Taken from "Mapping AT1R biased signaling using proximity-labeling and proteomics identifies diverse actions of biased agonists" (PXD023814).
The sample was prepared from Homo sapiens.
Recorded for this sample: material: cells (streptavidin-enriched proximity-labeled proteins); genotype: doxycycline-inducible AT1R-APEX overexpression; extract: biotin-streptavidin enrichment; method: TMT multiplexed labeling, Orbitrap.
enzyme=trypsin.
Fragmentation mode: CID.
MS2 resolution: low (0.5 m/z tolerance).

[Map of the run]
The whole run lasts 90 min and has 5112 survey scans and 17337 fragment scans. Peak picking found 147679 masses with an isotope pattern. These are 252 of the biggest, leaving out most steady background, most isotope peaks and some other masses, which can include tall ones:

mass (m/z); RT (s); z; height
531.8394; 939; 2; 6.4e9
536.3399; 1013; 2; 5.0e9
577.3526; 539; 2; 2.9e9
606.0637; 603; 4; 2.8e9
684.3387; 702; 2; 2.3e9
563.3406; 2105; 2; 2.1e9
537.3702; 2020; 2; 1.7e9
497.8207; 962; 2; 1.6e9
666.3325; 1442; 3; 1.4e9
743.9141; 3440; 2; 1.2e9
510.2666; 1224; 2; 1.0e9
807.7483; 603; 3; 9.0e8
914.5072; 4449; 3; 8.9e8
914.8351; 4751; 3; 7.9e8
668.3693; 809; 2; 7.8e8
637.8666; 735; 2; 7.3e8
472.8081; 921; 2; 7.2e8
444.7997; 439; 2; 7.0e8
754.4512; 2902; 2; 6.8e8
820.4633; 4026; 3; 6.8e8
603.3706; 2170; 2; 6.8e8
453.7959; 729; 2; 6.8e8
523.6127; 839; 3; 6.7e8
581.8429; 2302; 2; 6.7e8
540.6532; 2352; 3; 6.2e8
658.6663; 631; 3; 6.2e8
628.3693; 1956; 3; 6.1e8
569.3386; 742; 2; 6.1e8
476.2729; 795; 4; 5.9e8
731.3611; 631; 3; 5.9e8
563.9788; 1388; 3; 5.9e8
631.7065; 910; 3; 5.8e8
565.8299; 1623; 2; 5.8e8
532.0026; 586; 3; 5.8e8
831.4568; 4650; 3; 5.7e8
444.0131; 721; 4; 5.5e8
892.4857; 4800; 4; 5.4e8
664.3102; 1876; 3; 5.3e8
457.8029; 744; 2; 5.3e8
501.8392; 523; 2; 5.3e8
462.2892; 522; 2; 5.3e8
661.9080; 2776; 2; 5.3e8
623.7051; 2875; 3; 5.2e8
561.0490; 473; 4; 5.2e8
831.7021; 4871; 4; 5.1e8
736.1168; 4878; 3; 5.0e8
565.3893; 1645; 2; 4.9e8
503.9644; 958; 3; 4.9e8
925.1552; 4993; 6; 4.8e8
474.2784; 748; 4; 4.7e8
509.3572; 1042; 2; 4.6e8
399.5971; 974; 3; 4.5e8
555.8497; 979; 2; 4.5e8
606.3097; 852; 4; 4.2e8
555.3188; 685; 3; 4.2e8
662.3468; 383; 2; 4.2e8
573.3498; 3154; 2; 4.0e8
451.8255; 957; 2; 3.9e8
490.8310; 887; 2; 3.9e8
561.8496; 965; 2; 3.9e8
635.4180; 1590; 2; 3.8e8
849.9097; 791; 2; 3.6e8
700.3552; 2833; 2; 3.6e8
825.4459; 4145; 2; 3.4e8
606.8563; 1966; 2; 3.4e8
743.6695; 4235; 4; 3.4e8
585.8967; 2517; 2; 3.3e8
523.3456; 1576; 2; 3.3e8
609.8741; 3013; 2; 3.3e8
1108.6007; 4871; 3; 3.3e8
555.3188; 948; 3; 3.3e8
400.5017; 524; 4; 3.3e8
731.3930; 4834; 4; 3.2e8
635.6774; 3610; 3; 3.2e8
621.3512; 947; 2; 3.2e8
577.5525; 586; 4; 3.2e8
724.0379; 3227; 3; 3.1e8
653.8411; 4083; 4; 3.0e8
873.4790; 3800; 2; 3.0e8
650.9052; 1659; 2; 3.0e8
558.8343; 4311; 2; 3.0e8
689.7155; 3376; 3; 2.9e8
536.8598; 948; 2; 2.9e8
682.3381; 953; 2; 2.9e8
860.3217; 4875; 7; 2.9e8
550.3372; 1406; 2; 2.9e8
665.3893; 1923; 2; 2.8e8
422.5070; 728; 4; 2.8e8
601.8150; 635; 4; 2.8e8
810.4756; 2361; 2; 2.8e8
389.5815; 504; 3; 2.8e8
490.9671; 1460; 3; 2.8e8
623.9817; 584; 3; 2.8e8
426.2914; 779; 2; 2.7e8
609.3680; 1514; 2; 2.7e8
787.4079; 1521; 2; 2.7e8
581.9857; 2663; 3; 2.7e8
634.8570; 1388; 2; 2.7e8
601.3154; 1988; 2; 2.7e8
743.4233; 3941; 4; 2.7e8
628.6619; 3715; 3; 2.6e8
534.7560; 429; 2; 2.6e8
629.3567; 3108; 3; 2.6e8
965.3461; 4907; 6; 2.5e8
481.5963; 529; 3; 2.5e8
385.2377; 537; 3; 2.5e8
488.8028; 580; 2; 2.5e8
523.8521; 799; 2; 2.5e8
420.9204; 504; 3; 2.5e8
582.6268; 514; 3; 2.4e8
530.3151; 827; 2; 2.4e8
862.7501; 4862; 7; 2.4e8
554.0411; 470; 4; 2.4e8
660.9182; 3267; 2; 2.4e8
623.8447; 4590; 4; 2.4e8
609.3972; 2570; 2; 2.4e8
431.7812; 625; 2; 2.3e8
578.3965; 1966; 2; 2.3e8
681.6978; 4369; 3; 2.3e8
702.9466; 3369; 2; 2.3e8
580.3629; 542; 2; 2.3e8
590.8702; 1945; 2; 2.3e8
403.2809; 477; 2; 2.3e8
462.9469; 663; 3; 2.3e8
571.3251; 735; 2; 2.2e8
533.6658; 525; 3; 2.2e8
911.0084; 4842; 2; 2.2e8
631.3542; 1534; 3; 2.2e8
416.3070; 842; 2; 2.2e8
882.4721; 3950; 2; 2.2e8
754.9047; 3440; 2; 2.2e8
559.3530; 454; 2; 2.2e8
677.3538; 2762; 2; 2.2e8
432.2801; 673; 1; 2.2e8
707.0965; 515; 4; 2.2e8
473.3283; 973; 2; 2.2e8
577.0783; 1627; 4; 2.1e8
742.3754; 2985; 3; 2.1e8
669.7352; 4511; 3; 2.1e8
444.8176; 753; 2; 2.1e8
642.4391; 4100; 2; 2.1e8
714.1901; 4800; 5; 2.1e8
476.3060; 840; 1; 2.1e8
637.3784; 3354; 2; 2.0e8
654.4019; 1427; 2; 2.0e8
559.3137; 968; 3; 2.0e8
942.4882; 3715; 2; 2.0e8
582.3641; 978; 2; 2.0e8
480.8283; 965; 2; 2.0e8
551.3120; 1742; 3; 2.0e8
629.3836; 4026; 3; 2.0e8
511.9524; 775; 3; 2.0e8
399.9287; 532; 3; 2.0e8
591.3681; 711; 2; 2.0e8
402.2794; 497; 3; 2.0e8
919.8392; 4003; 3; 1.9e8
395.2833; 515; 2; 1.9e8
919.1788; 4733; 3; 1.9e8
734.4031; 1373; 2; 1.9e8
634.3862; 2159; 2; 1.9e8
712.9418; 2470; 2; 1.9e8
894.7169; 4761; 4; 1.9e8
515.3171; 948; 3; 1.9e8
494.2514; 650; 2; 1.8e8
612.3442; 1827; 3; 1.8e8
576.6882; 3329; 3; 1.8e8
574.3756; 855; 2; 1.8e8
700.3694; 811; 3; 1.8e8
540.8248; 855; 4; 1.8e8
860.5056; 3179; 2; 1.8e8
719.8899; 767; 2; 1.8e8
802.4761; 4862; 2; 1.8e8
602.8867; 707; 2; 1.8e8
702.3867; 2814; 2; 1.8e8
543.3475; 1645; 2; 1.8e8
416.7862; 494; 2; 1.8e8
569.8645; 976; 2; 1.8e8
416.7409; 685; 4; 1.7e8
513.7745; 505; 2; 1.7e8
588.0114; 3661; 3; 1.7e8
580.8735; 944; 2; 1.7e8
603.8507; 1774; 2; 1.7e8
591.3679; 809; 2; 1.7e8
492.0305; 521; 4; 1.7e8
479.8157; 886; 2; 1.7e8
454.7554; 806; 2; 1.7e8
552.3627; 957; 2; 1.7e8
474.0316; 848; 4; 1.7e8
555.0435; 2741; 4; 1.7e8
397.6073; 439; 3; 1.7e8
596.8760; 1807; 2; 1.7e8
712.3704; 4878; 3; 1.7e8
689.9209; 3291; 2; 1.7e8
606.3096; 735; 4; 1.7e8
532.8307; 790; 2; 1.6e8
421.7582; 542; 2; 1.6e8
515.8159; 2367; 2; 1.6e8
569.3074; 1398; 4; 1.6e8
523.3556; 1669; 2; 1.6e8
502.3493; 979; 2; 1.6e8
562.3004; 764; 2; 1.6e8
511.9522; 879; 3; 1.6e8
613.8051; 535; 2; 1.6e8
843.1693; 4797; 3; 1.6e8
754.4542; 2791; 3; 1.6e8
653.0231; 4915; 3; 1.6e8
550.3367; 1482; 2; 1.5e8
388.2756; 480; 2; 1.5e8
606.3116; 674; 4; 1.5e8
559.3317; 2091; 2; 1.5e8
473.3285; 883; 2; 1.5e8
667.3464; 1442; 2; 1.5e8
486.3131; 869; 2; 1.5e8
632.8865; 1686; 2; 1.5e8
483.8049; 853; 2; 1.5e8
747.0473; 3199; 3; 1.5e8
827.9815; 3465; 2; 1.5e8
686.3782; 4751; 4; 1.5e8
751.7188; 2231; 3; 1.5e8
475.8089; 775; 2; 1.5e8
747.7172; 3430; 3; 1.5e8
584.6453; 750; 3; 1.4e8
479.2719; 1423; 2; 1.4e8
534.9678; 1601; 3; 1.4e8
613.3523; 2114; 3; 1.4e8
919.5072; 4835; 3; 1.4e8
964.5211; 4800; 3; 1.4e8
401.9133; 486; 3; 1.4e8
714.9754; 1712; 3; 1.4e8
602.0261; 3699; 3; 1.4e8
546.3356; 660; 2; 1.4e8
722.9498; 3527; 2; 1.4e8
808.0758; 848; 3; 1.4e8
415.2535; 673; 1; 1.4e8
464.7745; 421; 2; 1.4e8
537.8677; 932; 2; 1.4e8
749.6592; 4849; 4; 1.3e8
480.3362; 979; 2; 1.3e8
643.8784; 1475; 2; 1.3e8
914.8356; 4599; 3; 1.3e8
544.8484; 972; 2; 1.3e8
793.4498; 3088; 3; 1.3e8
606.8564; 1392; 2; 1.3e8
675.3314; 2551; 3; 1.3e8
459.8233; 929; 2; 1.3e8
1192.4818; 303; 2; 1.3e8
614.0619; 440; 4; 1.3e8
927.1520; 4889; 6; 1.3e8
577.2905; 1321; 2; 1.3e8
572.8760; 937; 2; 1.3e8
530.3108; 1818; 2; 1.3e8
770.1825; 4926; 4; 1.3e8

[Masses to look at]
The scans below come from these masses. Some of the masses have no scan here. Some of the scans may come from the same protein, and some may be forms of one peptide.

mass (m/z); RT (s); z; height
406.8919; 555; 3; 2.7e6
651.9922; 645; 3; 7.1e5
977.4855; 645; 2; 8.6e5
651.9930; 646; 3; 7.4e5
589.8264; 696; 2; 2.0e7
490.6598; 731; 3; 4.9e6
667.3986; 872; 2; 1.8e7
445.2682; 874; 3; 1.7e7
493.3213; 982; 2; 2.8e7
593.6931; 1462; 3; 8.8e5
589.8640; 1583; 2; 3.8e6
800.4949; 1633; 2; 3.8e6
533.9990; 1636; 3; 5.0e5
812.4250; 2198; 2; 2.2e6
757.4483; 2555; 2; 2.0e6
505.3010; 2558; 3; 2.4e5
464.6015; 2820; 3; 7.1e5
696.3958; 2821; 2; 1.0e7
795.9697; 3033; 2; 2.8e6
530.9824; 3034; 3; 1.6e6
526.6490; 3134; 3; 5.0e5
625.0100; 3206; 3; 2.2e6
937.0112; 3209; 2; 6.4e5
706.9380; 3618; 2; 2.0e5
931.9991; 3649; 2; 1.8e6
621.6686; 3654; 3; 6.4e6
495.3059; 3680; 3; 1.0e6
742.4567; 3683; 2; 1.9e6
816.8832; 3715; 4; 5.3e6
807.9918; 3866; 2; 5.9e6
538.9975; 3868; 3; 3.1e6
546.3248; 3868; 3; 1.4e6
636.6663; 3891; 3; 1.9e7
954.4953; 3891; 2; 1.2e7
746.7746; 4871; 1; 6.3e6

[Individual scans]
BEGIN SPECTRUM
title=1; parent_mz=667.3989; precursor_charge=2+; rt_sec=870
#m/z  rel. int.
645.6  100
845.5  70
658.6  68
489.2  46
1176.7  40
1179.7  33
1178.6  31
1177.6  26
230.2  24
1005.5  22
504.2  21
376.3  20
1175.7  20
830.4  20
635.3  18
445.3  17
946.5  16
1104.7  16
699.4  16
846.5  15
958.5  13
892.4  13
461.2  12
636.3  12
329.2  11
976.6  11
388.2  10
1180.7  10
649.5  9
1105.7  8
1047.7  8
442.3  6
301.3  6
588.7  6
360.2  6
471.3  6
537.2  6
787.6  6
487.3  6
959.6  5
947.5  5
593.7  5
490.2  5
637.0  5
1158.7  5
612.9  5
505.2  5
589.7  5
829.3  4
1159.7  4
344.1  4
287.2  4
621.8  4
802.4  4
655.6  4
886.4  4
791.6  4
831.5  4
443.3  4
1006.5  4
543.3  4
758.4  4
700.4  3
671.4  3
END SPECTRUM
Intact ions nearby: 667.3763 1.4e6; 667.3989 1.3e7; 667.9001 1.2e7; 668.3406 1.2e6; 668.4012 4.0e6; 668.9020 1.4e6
Leading candidate: [TMT6plex]-GTTPLMQK[TMT6plex]
Certainty: high, 99%
Source protein: a variant or close relative of Catenin delta-1 (CTNND1, O60716)
What each peak is: 287.2 [b1], 360.2 [a2], 376.3 [y1], 388.2 [b2], 461.2 [a3], 471.3 [b3-18], 487.3 [y2-17], 489.2 [b3], 490.2 [b3 13C], 504.2 [y2], 505.2 [y2 13C], 635.3 [y3], 658.6 [prec-18^2], 671.4 [a5], 699.4 [b5], 700.4 [b5 13C], 802.4 [a6], 830.4 [b6], 831.5 [b6 13C], 845.5 [y5], 846.5 [y5 13C], 946.5 [y6], 947.5 [y6 13C], 958.5 [b7], 959.6 [b7 13C], 1047.7 [y7]

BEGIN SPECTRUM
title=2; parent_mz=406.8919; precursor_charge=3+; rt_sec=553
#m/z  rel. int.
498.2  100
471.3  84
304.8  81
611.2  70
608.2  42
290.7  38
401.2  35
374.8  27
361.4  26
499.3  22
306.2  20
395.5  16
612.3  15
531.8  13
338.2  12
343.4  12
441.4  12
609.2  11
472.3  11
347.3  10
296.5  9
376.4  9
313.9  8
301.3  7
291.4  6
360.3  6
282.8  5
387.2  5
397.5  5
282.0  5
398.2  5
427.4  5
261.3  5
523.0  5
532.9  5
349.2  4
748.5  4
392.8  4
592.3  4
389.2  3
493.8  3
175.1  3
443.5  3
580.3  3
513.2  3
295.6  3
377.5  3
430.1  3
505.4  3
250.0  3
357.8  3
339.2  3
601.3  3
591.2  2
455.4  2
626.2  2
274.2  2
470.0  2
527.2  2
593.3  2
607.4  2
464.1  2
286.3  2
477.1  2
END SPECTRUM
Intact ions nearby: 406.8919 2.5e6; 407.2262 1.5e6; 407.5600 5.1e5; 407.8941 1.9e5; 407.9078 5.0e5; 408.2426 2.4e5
Leading candidate: [TMT6plex]-LQHLC[Carbamidomethyl]YR
Certainty: high, 99%
Source protein: Catenin delta-1 (CTNND1, O60716)
What each peak is: 175.1 [y1], 304.8 [b3^2], 306.2 [y4^2], 338.2 [y2], 343.4 [b1], 361.4 [b4^2], 374.8 [y5^2], 401.2 [prec-18^3], 441.4 [b5^2], 471.3 [b2], 472.3 [b2 13C], 498.2 [y3], 499.3 [y3 13C], 608.2 [b3], 609.2 [b3 13C], 611.2 [y4], 612.3 [y4 13C]

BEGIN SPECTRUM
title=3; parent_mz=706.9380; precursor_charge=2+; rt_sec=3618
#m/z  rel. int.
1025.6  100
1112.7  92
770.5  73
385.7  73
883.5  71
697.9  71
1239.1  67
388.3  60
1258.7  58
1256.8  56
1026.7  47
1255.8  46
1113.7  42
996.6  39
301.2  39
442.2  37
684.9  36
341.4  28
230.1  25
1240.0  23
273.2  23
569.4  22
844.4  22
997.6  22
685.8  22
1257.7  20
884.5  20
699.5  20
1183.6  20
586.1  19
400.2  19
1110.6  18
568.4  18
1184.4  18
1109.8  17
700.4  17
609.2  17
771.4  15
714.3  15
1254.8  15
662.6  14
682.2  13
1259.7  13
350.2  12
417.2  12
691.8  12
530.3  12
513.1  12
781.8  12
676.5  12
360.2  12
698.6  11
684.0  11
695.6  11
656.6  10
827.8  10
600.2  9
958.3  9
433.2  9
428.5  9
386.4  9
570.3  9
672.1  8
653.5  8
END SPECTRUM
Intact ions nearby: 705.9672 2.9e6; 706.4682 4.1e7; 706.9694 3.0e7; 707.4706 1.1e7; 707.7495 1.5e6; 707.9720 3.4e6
Leading candidate: [TMT6plex]-ASPTIALLLER
Certainty: high, 99%
Source protein: Protein scribble homolog (SCRIB, Q14160)
What each peak is: 273.2 [a1], 301.2 [b1], 360.2 [a2], 388.3 [b2], 400.2 [y3-17], 417.2 [y3], 530.3 [y4], 568.4 [b4-18], 697.9 [prec-18^2], 699.5 [b5], 770.5 [b6], 771.4 [b6 13C], 883.5 [b7], 884.5 [b7 13C], 996.6 [b8], 997.6 [b8 13C], 1025.6 [y9], 1026.7 [y9 13C], 1109.8 [b9], 1112.7 [y10], 1113.7 [y10 13C]

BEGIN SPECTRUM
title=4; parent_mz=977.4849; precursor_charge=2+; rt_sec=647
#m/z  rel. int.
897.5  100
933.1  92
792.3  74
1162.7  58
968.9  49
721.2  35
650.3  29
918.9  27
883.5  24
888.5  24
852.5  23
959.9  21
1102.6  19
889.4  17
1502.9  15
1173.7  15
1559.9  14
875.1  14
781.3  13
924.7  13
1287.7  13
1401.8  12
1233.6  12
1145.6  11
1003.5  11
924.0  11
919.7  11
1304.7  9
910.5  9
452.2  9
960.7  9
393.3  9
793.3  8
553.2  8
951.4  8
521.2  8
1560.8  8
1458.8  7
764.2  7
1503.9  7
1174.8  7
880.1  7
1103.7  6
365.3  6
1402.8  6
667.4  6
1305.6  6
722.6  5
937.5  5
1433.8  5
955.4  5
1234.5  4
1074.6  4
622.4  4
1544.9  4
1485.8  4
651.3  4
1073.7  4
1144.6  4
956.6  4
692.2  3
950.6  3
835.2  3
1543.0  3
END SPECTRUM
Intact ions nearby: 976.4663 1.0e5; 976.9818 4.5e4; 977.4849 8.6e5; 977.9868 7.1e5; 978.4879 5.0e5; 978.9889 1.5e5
Leading candidate: [TMT6plex]-YQEAAPNVANNTGPHAA
Certainty: high, 99%
Source protein: Catenin delta-1 (CTNND1, O60716)
What each peak is: 365.3 [a1], 393.3 [b1], 452.2 [y5], 521.2 [b2], 553.2 [y6], 622.4 [a3], 650.3 [b3], 651.3 [b3 13C], 667.4 [y7], 721.2 [b4], 781.3 [y8], 792.3 [b5], 793.3 [b5 13C], 852.5 [y9], 897.5 [b15^2], 933.1 [b16^2], 951.4 [y10], 968.9 [prec-18^2], 1003.5 [b7], 1074.6 [a8], 1102.6 [b8], 1103.7 [b8 13C], 1144.6 [y12-18], 1145.6 [y12-17 or a9], 1162.7 [y12], 1173.7 [b9], 1174.8 [b9 13C], 1233.6 [y13], 1234.5 [y13 13C], 1287.7 [b10], 1304.7 [y14], 1305.6 [y14 13C], 1401.8 [b11], 1402.8 [b11 13C], 1433.8 [y15], 1485.8 [b12-17], 1502.9 [b12], 1503.9 [b12 13C], 1559.9 [b13], 1560.8 [b13 13C]

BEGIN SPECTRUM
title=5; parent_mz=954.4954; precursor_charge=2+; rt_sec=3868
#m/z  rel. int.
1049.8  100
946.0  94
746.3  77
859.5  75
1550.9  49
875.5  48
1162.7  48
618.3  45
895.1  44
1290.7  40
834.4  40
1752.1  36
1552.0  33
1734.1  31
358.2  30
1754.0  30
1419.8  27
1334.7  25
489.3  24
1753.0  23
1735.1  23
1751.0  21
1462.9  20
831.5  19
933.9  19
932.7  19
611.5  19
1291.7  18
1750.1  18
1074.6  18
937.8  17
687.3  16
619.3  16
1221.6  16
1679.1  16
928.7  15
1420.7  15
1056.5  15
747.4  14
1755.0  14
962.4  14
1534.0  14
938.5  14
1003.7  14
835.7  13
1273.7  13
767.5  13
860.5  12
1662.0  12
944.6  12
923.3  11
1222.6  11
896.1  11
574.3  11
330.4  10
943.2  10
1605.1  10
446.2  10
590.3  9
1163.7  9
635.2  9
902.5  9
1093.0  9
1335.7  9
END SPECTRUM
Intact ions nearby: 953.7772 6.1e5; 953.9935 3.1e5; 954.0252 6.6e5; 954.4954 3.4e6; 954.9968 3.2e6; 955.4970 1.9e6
Leading candidate: [TMT6plex]-QMEQISQFLQAAER
Certainty: high, 99%
Source protein: Transgelin-2 (TAGLN2, P37802)
What each peak is: 330.4 [a1], 358.2 [b1], 446.2 [y4], 489.3 [b2], 574.3 [y5], 590.3 [a3], 618.3 [b3], 619.3 [b3 13C], 687.3 [y6], 746.3 [b4], 747.4 [b4 13C], 831.5 [a5], 834.4 [y7], 859.5 [b5], 860.5 [b5 13C], 928.7 [b6-18], 944.6 [y8-18], 962.4 [y8], 1049.8 [y9], 1056.5 [b7-18], 1074.6 [b7], 1162.7 [y10], 1163.7 [y10 13C], 1221.6 [b8], 1222.6 [b8 13C], 1273.7 [y11-17], 1290.7 [y11], 1291.7 [y11 13C], 1334.7 [b9], 1335.7 [b9 13C], 1419.8 [y12], 1420.7 [y12 13C], 1462.9 [b10], 1534.0 [b11], 1550.9 [y13], 1552.0 [y13 13C], 1605.1 [b12], 1734.1 [b13], 1735.1 [b13 13C]

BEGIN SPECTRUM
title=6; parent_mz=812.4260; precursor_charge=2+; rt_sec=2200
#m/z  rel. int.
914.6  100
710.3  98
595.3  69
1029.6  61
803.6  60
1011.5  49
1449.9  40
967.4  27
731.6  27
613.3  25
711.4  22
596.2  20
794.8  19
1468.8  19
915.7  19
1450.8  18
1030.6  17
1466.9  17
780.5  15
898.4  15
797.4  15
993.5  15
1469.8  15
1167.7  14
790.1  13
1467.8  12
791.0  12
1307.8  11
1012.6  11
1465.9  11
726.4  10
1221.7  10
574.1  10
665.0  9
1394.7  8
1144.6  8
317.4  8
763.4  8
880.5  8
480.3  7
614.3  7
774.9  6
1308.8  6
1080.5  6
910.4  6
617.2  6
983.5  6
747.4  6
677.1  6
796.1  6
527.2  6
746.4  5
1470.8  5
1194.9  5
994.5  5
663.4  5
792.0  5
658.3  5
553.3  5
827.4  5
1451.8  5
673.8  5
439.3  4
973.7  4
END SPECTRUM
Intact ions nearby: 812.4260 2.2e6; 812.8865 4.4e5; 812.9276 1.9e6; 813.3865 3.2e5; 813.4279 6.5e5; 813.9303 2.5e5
Leading candidate: [TMT6plex]-SYDDSTLPLIDR
Certainty: high, 99%
Source protein: Catenin delta-1 (CTNND1, O60716)
What each peak is: 317.4 [b1], 480.3 [b2], 595.3 [b3], 596.2 [b3 13C], 613.3 [y5], 614.3 [y5 13C], 710.3 [b4], 711.4 [b4 13C], 726.4 [y6], 797.4 [b5], 803.6 [prec-18^2], 827.4 [y7], 880.5 [b6-18], 898.4 [b6], 914.6 [y8], 915.7 [y8 13C], 983.5 [a7], 993.5 [b7-18], 994.5 [b7-18 13C], 1011.5 [b7], 1012.6 [b7 13C], 1029.6 [y9], 1030.6 [y9 13C], 1080.5 [a8], 1144.6 [y10], 1221.7 [b9], 1307.8 [y11], 1308.8 [y11 13C], 1449.9 [b11], 1450.8 [b11 13C]

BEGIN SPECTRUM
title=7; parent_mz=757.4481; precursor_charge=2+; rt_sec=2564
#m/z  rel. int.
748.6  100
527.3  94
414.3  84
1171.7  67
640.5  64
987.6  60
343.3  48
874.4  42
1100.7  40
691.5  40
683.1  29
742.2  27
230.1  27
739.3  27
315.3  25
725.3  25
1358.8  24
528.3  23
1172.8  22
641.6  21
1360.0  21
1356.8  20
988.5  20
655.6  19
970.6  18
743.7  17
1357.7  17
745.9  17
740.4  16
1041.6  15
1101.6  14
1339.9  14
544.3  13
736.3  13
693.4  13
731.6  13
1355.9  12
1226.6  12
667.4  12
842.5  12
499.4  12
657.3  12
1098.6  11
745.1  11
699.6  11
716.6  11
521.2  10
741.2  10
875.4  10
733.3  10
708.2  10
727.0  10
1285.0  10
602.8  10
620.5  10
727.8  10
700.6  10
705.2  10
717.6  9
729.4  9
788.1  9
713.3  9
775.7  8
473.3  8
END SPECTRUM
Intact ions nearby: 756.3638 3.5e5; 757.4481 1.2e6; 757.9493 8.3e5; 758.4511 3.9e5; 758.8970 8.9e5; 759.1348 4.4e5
Leading candidate: [TMT6plex]-LAILDSQAGQIR
Certainty: high, 99%
Source protein: Pleckstrin homology-like domain family B member 1 (PHLDB1, Q86UU1)
What each peak is: 315.3 [a1], 343.3 [b1], 414.3 [b2], 473.3 [y4], 499.4 [a3], 527.3 [b3], 528.3 [b3 13C], 544.3 [y5], 640.5 [b4], 641.6 [b4 13C], 748.6 [prec-18^2], 842.5 [b6], 874.4 [y8], 875.4 [y8 13C], 970.6 [b7], 987.6 [y9], 988.5 [y9 13C], 1041.6 [b8], 1098.6 [b9], 1100.7 [y10], 1101.6 [y10 13C], 1171.7 [y11], 1172.8 [y11 13C], 1226.6 [b10], 1339.9 [b11]

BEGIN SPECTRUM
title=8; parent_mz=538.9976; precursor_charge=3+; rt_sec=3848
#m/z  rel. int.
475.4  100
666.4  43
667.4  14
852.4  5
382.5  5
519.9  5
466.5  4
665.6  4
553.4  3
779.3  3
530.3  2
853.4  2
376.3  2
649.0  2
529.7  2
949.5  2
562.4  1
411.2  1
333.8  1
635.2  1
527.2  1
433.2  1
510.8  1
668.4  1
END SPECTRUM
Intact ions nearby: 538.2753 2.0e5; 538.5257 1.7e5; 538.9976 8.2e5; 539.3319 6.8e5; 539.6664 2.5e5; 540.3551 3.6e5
Leading candidate: [TMT6plex]-LPLLPPESPGPLR
Certainty: fairly high, 90%
Source protein: Protein scribble homolog (SCRIB, Q14160)
What each peak is: 382.5 [b5^2], 475.4 [y9^2], 553.4 [b3], 666.4 [b4], 667.4 [b4 13C], 852.4 [y8], 853.4 [y8 13C], 949.5 [y9]

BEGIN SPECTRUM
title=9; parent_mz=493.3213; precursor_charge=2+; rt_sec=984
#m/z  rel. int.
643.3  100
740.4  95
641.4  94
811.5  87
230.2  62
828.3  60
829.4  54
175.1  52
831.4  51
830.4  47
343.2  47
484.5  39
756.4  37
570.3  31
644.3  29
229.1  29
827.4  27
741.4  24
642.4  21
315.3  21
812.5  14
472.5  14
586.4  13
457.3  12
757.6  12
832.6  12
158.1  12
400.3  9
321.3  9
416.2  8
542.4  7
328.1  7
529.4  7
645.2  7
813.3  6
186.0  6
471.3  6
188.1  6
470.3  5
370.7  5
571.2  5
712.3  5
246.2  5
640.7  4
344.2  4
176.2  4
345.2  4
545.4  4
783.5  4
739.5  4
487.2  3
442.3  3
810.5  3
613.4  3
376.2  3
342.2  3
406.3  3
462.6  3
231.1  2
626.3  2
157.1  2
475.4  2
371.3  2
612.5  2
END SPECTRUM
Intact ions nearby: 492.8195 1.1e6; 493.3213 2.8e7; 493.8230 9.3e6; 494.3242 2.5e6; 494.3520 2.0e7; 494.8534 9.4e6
Leading candidate: [TMT6plex]-LGGLAVAR
Certainty: high, 99%
Source protein: Transgelin-2 (TAGLN2, P37802)
What each peak is: 157.1 [y1-18], 158.1 [y1-17], 175.1 [y1], 229.1 [y2-17], 246.2 [y2], 315.3 [a1], 328.1 [y3-17], 343.2 [b1], 345.2 [y3], 400.3 [b2], 416.2 [y4], 457.3 [b3], 484.5 [prec-18^2], 529.4 [y5], 570.3 [b4], 571.2 [b4 13C], 586.4 [y6], 613.4 [a5], 626.3 [y7-17], 641.4 [b5], 642.4 [b5 13C], 643.3 [y7], 644.3 [y7 13C], 740.4 [b6], 741.4 [b6 13C], 783.5 [a7], 811.5 [b7], 812.5 [b7 13C]

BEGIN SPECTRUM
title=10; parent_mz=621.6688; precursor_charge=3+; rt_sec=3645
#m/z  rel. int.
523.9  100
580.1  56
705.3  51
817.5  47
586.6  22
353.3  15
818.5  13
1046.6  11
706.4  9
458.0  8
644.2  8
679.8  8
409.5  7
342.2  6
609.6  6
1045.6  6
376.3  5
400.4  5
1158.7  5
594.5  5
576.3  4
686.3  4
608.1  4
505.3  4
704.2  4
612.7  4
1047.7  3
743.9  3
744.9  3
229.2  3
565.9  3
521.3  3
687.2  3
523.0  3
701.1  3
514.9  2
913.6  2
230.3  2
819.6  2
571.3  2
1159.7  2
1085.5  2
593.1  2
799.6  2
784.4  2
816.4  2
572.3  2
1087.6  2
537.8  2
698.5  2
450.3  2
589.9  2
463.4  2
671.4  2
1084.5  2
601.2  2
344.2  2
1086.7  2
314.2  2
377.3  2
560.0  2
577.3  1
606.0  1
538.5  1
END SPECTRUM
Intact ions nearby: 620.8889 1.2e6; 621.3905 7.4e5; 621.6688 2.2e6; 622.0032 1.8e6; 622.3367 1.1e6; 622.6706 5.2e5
Leading candidate: [TMT6plex]-LMETIPMIPSASTSR
Certainty: high, 99%
Source protein: Protein shisa-2 homolog (SHISA2, Q6UWI4)
What each peak is: 353.3 [y7^2], 458.0 [b6^2], 521.3 [y5], 523.9 [y10^2], 580.1 [b8^2], 608.1 [y6], 704.2 [b4], 705.3 [y7], 706.4 [y7 13C], 817.5 [b5], 1045.6 [b7], 1046.6 [y10], 1047.7 [y10 13C], 1158.7 [b8]

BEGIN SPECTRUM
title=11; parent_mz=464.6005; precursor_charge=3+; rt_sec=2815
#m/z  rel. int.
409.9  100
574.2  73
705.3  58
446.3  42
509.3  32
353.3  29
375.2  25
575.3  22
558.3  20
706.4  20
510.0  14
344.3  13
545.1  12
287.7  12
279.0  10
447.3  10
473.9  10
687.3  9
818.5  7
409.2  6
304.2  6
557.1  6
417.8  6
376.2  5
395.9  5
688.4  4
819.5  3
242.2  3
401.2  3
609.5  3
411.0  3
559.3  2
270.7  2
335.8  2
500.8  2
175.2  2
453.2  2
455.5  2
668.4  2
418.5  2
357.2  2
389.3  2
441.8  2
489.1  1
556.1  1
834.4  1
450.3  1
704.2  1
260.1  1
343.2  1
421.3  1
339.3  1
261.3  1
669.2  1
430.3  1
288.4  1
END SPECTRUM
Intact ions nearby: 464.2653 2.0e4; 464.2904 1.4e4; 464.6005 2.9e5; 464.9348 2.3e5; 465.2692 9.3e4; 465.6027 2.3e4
Relative to scan 5, the neutral mass is about 516.20 Da lighter. Shared peaks include scan 5's y4, y5 and y7. Moved by the same mass: scan 5's b7 to 558.3 (b3 here), b8 to 705.3 (b4 here), b9 to 818.5 (b5 here).
Leading candidate: [TMT6plex]-ISQFLQAAER
Certainty: high, 99%
Source protein: Transgelin-2 (TAGLN2, P37802)
What each peak is: 175.2 [y1], 287.7 [y5^2], 304.2 [y2], 344.3 [y6^2], 353.3 [b4^2], 375.2 [y3], 376.2 [y3 13C], 409.9 [b5^2], 417.8 [y7^2], 446.3 [y4], 447.3 [y4 13C], 473.9 [b6^2], 509.3 [b7^2], 545.1 [b8^2], 558.3 [b3], 559.3 [b3 13C], 574.2 [y5], 575.3 [y5 13C], 609.5 [b9^2], 687.3 [y6 or b4-18], 705.3 [b4], 706.4 [b4 13C], 818.5 [b5], 819.5 [b5 13C], 834.4 [y7]

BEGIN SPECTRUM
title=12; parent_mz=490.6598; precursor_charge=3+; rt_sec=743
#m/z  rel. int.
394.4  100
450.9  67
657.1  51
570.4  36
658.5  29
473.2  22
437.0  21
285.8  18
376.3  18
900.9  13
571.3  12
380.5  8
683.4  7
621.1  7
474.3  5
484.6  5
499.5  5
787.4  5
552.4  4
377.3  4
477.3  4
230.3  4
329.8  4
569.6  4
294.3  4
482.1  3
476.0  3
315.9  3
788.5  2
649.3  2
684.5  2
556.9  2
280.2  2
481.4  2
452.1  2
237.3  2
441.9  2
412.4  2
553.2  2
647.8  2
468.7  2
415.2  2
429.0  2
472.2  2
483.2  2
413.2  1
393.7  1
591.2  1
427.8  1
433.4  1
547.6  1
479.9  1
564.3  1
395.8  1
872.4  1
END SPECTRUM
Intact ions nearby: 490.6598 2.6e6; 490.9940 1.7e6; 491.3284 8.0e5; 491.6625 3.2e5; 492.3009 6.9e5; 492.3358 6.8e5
Leading candidate: [TMT6plex]-K[TMT6plex]AEIPPK[TMT6plex]
Certainty: high, 99%
Source protein: Zinc transporter ZIP6 (SLC39A6, Q13433)
What each peak is: 237.3 [y2^2], 285.8 [y3^2], 294.3 [b1^2], 329.8 [b2^2], 376.3 [y1], 377.3 [y1 13C], 394.4 [b3^2], 450.9 [b4^2], 473.2 [y2], 474.3 [y2 13C], 499.5 [b5^2], 552.4 [y3-18], 553.2 [y3-18 13C], 570.4 [y3], 571.3 [y3 13C], 658.5 [b2], 683.4 [y4], 684.5 [y4 13C], 787.4 [b3], 788.5 [b3 13C]

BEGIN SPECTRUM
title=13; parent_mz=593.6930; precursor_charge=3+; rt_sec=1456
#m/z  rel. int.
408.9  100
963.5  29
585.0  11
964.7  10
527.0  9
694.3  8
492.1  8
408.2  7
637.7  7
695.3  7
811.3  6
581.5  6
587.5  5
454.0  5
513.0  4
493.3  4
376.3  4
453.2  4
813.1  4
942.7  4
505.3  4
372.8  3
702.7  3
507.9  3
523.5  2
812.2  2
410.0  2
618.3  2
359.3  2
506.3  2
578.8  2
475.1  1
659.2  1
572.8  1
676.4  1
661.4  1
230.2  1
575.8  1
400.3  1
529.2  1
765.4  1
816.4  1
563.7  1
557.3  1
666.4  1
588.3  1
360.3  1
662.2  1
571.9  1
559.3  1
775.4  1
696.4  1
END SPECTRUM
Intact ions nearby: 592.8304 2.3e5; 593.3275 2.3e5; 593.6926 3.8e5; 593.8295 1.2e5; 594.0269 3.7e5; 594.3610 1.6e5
Leading candidate: [TMT6plex]-K[TMT6plex]NDPTFLEK[TMT6plex]
Certainty: high, 99%
Source protein: MARVEL domain-containing protein 2 (MARVELD2, Q8N4S9)
What each peak is: 359.3 [y1-17], 376.3 [y1], 408.9 [b3^2], 505.3 [y2], 507.9 [b5^2], 581.5 [b6^2], 587.5 [b1], 618.3 [y3], 694.3 [b8-17^2], 702.7 [b8^2], 963.5 [y6], 964.7 [y6 13C]

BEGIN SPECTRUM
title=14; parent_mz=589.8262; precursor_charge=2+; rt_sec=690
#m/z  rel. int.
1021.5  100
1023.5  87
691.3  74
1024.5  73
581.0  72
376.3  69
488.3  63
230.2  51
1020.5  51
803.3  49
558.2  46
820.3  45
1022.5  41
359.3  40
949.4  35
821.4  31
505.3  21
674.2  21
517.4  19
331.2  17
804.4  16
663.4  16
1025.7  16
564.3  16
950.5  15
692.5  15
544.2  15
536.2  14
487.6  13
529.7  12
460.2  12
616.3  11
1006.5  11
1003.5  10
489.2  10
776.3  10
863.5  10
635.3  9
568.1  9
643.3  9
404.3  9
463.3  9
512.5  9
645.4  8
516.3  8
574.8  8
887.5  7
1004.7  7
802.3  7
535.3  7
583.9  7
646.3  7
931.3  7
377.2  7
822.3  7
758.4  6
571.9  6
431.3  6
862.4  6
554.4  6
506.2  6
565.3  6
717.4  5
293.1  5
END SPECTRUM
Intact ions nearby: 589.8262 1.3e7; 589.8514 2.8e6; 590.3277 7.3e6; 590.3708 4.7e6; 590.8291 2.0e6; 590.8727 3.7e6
Leading candidate: no confident match

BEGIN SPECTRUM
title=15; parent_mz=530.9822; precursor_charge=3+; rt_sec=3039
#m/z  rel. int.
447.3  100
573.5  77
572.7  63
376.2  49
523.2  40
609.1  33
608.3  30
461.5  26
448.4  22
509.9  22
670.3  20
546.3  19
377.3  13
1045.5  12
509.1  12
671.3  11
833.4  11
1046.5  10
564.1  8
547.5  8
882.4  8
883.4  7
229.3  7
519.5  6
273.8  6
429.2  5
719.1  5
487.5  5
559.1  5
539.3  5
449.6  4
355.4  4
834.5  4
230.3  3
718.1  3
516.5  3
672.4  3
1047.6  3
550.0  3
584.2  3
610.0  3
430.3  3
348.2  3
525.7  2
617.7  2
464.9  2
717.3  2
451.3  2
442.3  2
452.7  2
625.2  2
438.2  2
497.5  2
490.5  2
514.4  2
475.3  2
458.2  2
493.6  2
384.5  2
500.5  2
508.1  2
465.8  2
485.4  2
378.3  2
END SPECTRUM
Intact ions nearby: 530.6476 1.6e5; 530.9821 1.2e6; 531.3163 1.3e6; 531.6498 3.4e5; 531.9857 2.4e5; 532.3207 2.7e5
Leading candidate: [TMT6plex]-PIVMPDYVAK[TMT6plex]
Certainty: high, 99%
Source protein: MARVEL domain-containing protein 2 (MARVELD2, Q8N4S9)
What each peak is: 376.2 [y1], 377.3 [y1 13C], 447.3 [y2], 448.4 [y2 13C], 461.5 [y6^2], 523.2 [b7^2], 539.3 [b3], 546.3 [y3], 547.5 [y3 13C], 572.7 [b8^2], 608.3 [b9^2], 670.3 [b4], 671.3 [b4 13C], 882.4 [b6], 1045.5 [b7], 1046.5 [b7 13C]

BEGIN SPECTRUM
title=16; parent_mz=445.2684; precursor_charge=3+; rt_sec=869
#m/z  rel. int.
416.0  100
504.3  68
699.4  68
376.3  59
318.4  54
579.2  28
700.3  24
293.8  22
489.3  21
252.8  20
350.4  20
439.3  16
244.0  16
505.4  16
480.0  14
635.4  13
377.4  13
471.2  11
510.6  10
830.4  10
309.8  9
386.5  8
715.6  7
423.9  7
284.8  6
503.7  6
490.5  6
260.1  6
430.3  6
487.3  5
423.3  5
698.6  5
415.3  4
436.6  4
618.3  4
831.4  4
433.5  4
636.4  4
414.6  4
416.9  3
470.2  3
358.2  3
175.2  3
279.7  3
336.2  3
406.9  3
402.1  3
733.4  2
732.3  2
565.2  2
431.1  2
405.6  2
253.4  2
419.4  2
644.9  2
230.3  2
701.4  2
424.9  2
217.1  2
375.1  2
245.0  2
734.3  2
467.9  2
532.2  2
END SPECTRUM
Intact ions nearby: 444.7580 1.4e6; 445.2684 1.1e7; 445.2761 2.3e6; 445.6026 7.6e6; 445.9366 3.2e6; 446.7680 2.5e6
Same neutral mass as scan 1, in a different charge state and at about the same time. The peaks in common include that scan's b3, b5, b6, y1, y2 and y3.
Leading candidate: [TMT6plex]-GTTPLMQK[TMT6plex]
Certainty: high, 99%
Source protein: a variant or close relative of Catenin delta-1 (CTNND1, O60716)
What each peak is: 252.8 [y2^2], 293.8 [b4^2], 318.4 [y3^2], 350.4 [b5^2], 358.2 [y1-18], 376.3 [y1], 377.4 [y1 13C], 416.0 [b6^2], 423.3 [y5^2], 439.3 [prec-18^3], 480.0 [b7^2], 489.3 [b3], 490.5 [b3 13C], 504.3 [y2], 505.4 [y2 13C], 635.4 [y3], 636.4 [y3 13C], 699.4 [b5], 700.3 [b5 13C], 830.4 [b6], 831.4 [b6 13C]

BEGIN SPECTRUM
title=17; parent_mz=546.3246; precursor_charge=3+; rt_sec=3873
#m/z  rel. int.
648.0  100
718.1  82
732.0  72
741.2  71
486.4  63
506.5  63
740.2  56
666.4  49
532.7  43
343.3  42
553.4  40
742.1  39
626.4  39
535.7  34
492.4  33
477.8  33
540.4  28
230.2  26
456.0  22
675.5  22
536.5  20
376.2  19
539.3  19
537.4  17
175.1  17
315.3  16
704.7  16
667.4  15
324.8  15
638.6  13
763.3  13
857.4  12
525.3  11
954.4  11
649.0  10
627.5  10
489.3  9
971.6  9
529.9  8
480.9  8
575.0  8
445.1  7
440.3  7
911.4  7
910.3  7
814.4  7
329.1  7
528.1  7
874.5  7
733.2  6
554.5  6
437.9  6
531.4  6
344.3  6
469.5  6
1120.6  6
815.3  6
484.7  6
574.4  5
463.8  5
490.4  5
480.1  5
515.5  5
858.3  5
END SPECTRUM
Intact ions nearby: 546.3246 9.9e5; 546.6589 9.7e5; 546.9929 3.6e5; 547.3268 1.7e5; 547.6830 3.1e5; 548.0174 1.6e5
Relative to scan 8, this peptide measures about 21.98 Da heavier. Recurring here: that scan's b3. Shifted by that mass, divided by the ion's charge: that scan's y8 to 874.5, y9 to 971.6, y9^2 to 486.4.
Leading candidate: [TMT6plex]-LPLLPPESPGPLR, carrying a sodium ion in place of a proton (+21.982 Da) at an undetermined site
Certainty: fairly high, 90%
Source protein: Protein scribble homolog (SCRIB, Q14160)
What each peak is: 175.1 [y1], 315.3 [a1], 343.3 [b1], 437.9 [y8^2], 440.3 [b2], 486.4 [y9^2], 506.5 [b7^2], 525.3 [a3], 539.3 [y5], 540.4 [prec-18^3], 553.4 [b3], 554.5 [b3 13C], 626.4 [y6], 627.5 [y6 13C], 648.0 [y12^2], 666.4 [b4 or b11-18^2], 675.5 [b11^2], 732.0 [b12^2], 857.4 [y8-17], 858.3 [y8-17 13C], 874.5 [y8], 954.4 [y9-17], 971.6 [y9]

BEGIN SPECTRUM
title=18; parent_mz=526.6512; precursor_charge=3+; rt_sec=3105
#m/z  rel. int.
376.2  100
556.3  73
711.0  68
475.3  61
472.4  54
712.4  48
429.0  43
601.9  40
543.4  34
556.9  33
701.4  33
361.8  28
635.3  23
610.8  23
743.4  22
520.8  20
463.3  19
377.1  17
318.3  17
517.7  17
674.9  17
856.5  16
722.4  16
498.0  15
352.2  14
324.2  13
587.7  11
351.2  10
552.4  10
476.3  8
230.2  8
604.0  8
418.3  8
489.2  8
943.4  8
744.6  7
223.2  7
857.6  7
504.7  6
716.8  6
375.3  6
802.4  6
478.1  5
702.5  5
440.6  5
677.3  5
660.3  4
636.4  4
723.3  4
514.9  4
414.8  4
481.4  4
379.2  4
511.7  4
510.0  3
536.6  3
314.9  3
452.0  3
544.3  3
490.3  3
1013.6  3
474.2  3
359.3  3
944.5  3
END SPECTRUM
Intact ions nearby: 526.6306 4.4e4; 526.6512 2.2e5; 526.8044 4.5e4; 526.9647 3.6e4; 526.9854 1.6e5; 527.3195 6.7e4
Leading candidate: [TMT6plex]-TALLDISC[Carbamidomethyl]VK[TMT6plex]
Certainty: high, 99%
Source protein: Long-chain-fatty-acid--CoA ligase 4 (ACSL4, O60488)
What each peak is: 318.3 [y3^2], 361.8 [y4^2], 376.2 [y1], 377.1 [y1 13C], 418.3 [y5^2], 429.0 [b6^2], 463.3 [b7-18^2], 472.4 [b7^2], 475.3 [y2], 476.3 [y2 13C], 520.8 [prec-18^3], 543.4 [b8-18^2], 552.4 [b8^2], 601.9 [b9^2], 635.3 [y3], 636.4 [y3 13C], 722.4 [y4], 723.3 [y4 13C], 743.4 [b5], 744.6 [b5 13C], 856.5 [b6], 857.6 [b6 13C], 943.4 [b7], 944.5 [b7 13C]

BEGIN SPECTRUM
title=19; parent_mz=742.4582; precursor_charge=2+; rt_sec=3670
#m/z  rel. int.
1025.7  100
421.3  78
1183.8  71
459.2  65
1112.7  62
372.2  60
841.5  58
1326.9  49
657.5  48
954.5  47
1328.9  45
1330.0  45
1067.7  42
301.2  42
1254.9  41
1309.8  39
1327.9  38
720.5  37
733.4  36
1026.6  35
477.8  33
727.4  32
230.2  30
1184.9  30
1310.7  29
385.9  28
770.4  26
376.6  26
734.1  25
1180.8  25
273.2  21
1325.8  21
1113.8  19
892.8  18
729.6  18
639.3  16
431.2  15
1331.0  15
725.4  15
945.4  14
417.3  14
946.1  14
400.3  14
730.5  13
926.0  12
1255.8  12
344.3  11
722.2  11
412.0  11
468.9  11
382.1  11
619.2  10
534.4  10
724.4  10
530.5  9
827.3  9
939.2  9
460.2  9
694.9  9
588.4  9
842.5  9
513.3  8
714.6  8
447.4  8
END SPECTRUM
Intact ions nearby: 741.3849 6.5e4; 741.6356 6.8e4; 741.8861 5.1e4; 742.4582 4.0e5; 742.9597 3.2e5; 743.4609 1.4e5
Compared with scan 3, the neutral mass is about 71.04 Da heavier. Shared peaks include that scan's b1, y3, y9 and y10. Moved by the same mass: that scan's b2 to 459.2 (b3 here), b5 to 770.4 (b6 here), b6 to 841.5 (b7 here), b7 to 954.5 (b8 here), b8 to 1067.7 (b9 here).
Leading candidate: [TMT6plex]-AASPTIALLLER
Certainty: high, 99%
Source protein: Protein scribble homolog (SCRIB, Q14160)
What each peak is: 273.2 [a1], 301.2 [b1], 344.3 [a2], 372.2 [b2], 400.3 [y3-17], 417.3 [y3], 431.2 [a3], 459.2 [b3], 460.2 [b3 13C], 513.3 [y4-17 or y9^2], 639.3 [b5-18], 657.5 [b5], 733.4 [prec-18^2], 770.4 [b6], 841.5 [b7], 842.5 [b7 13C], 954.5 [b8], 1025.7 [y9], 1026.6 [y9 13C], 1067.7 [b9], 1112.7 [y10], 1113.8 [y10 13C], 1180.8 [b10], 1183.8 [y11], 1184.9 [y11 13C], 1309.8 [b11], 1310.7 [b11 13C]

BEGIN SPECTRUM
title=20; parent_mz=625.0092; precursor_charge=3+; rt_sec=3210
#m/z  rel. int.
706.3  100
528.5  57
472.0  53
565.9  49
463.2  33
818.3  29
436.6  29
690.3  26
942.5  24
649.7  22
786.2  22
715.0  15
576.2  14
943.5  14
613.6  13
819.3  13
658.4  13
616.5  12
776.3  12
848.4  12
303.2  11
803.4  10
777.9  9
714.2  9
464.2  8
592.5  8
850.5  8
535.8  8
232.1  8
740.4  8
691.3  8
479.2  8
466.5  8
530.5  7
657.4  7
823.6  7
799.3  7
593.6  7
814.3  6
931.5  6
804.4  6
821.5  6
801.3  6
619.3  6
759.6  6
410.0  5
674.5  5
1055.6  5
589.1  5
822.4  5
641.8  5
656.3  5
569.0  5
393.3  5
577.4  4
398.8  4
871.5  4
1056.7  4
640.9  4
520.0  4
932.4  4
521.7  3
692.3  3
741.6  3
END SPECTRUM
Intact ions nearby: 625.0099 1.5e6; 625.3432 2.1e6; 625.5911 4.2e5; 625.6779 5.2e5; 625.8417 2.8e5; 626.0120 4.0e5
Leading candidate: [TMT6plex]-ILEASAGAIQNLC[Carbamidomethyl]AGR
Certainty: high, 99%
Source protein: Catenin delta-1 (CTNND1, O60716)
What each peak is: 232.1 [y2], 303.2 [y3], 463.2 [y4], 464.2 [y4 13C], 472.0 [b8^2], 528.5 [b9^2], 530.5 [y10^2], 565.9 [y11^2], 576.2 [y5], 577.4 [y5 13C], 592.5 [b10^2], 649.7 [b11^2], 656.3 [b4], 690.3 [y6], 691.3 [y6 13C], 706.3 [b12^2], 786.2 [b13^2], 818.3 [y7], 819.3 [y7 13C], 821.5 [b14^2], 871.5 [b7], 931.5 [y8], 932.4 [y8 13C], 942.5 [b8], 943.5 [b8 13C], 1055.6 [b9], 1056.7 [b9 13C]

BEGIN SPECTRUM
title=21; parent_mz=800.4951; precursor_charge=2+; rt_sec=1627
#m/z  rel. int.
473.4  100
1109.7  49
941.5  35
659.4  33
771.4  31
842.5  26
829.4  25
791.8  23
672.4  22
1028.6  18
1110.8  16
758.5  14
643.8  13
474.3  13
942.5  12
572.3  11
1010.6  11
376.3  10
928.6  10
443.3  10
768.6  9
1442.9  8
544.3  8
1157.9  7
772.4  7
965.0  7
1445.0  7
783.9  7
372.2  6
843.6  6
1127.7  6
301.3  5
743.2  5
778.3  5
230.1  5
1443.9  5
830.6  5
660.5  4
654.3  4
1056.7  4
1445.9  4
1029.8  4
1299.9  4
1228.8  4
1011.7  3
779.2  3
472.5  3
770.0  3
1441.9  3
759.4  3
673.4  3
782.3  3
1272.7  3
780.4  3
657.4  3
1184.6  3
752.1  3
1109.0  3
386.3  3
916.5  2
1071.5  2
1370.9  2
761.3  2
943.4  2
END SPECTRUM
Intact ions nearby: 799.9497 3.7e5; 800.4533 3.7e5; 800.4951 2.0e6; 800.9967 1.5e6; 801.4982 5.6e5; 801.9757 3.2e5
Leading candidate: [TMT6plex]-SVINASAAIAPK[TMT6plex]
Certainty: high, 99%
Source protein: Cytochrome P450 4F2 (CYP4F2, P78329)
What each peak is: 376.3 [y1], 473.4 [y2], 474.3 [y2 13C], 544.3 [y3], 657.4 [y4], 791.8 [prec-18^2], 1028.6 [a9], 1056.7 [b9], 1109.7 [b10-18], 1110.8 [b10-18 13C], 1127.7 [b10], 1184.6 [y10]

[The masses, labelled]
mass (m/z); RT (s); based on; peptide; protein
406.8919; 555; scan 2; [TMT6plex]-LQHLC[Carbamidomethyl]YR; CTNND1
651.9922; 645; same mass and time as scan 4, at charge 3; [TMT6plex]-YQEAAPNVANNTGPHAA; CTNND1
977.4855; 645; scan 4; [TMT6plex]-YQEAAPNVANNTGPHAA; CTNND1
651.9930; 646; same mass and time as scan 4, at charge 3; [TMT6plex]-YQEAAPNVANNTGPHAA; CTNND1
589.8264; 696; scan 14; not assigned; -
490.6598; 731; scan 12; [TMT6plex]-K[TMT6plex]AEIPPK[TMT6plex]; SLC39A6
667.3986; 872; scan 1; [TMT6plex]-GTTPLMQK[TMT6plex]; a variant or close relative of CTNND1
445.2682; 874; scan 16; [TMT6plex]-GTTPLMQK[TMT6plex]; a variant or close relative of CTNND1
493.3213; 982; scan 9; [TMT6plex]-LGGLAVAR; TAGLN2
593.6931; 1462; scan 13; [TMT6plex]-K[TMT6plex]NDPTFLEK[TMT6plex]; MARVELD2
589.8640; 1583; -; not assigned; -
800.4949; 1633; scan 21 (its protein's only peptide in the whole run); [TMT6plex]-SVINASAAIAPK[TMT6plex]; CYP4F2 (rests on one peptide)
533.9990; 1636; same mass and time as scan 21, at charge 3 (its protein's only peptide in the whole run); [TMT6plex]-SVINASAAIAPK[TMT6plex]; CYP4F2 (rests on one peptide)
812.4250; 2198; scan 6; [TMT6plex]-SYDDSTLPLIDR; CTNND1
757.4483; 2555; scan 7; [TMT6plex]-LAILDSQAGQIR; PHLDB1
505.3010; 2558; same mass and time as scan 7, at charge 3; [TMT6plex]-LAILDSQAGQIR; PHLDB1
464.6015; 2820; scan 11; [TMT6plex]-ISQFLQAAER; TAGLN2
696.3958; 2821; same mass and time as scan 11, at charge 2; [TMT6plex]-ISQFLQAAER; TAGLN2
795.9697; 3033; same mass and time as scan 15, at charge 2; [TMT6plex]-PIVMPDYVAK[TMT6plex]; MARVELD2
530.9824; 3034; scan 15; [TMT6plex]-PIVMPDYVAK[TMT6plex]; MARVELD2
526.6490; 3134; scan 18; [TMT6plex]-TALLDISC[Carbamidomethyl]VK[TMT6plex]; ACSL4
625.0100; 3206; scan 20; [TMT6plex]-ILEASAGAIQNLC[Carbamidomethyl]AGR; CTNND1
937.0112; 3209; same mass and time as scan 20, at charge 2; [TMT6plex]-ILEASAGAIQNLC[Carbamidomethyl]AGR; CTNND1
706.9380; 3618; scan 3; [TMT6plex]-ASPTIALLLER; SCRIB
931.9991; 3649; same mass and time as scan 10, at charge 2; [TMT6plex]-LMETIPMIPSASTSR; SHISA2
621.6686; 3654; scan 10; [TMT6plex]-LMETIPMIPSASTSR; SHISA2
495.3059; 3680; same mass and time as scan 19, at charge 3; [TMT6plex]-AASPTIALLLER; SCRIB
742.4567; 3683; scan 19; [TMT6plex]-AASPTIALLLER; SCRIB
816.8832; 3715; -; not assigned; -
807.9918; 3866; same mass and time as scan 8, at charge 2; [TMT6plex]-LPLLPPESPGPLR; SCRIB
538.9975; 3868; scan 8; [TMT6plex]-LPLLPPESPGPLR; SCRIB
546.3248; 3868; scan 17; [TMT6plex]-LPLLPPESPGPLR + a sodium ion in place of a proton (+21.982 Da) (site open); SCRIB
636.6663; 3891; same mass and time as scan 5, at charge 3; [TMT6plex]-QMEQISQFLQAAER; TAGLN2
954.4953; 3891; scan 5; [TMT6plex]-QMEQISQFLQAAER; TAGLN2
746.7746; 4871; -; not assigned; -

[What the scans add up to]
- Scans 1, 2, 4, 6, 16 and 20: 5 peptides of Catenin delta-1 (CTNND1, O60716) or of its close relatives.
- Scans 3, 8, 17 and 19: 3 peptides of Protein scribble homolog (SCRIB, Q14160). These scans cover residues 846-858 and 937-948 of its 1655 residues.
- Scans 5, 9 and 11: 3 peptides of Transgelin-2 (TAGLN2, P37802). These scans cover residues 89-102 and 132-139 of its 199 residues.
- Scans 13 and 15: 2 peptides of MARVEL domain-containing protein 2 (MARVELD2, Q8N4S9). These scans cover residues 436-445 and 517-525 of its 558 residues.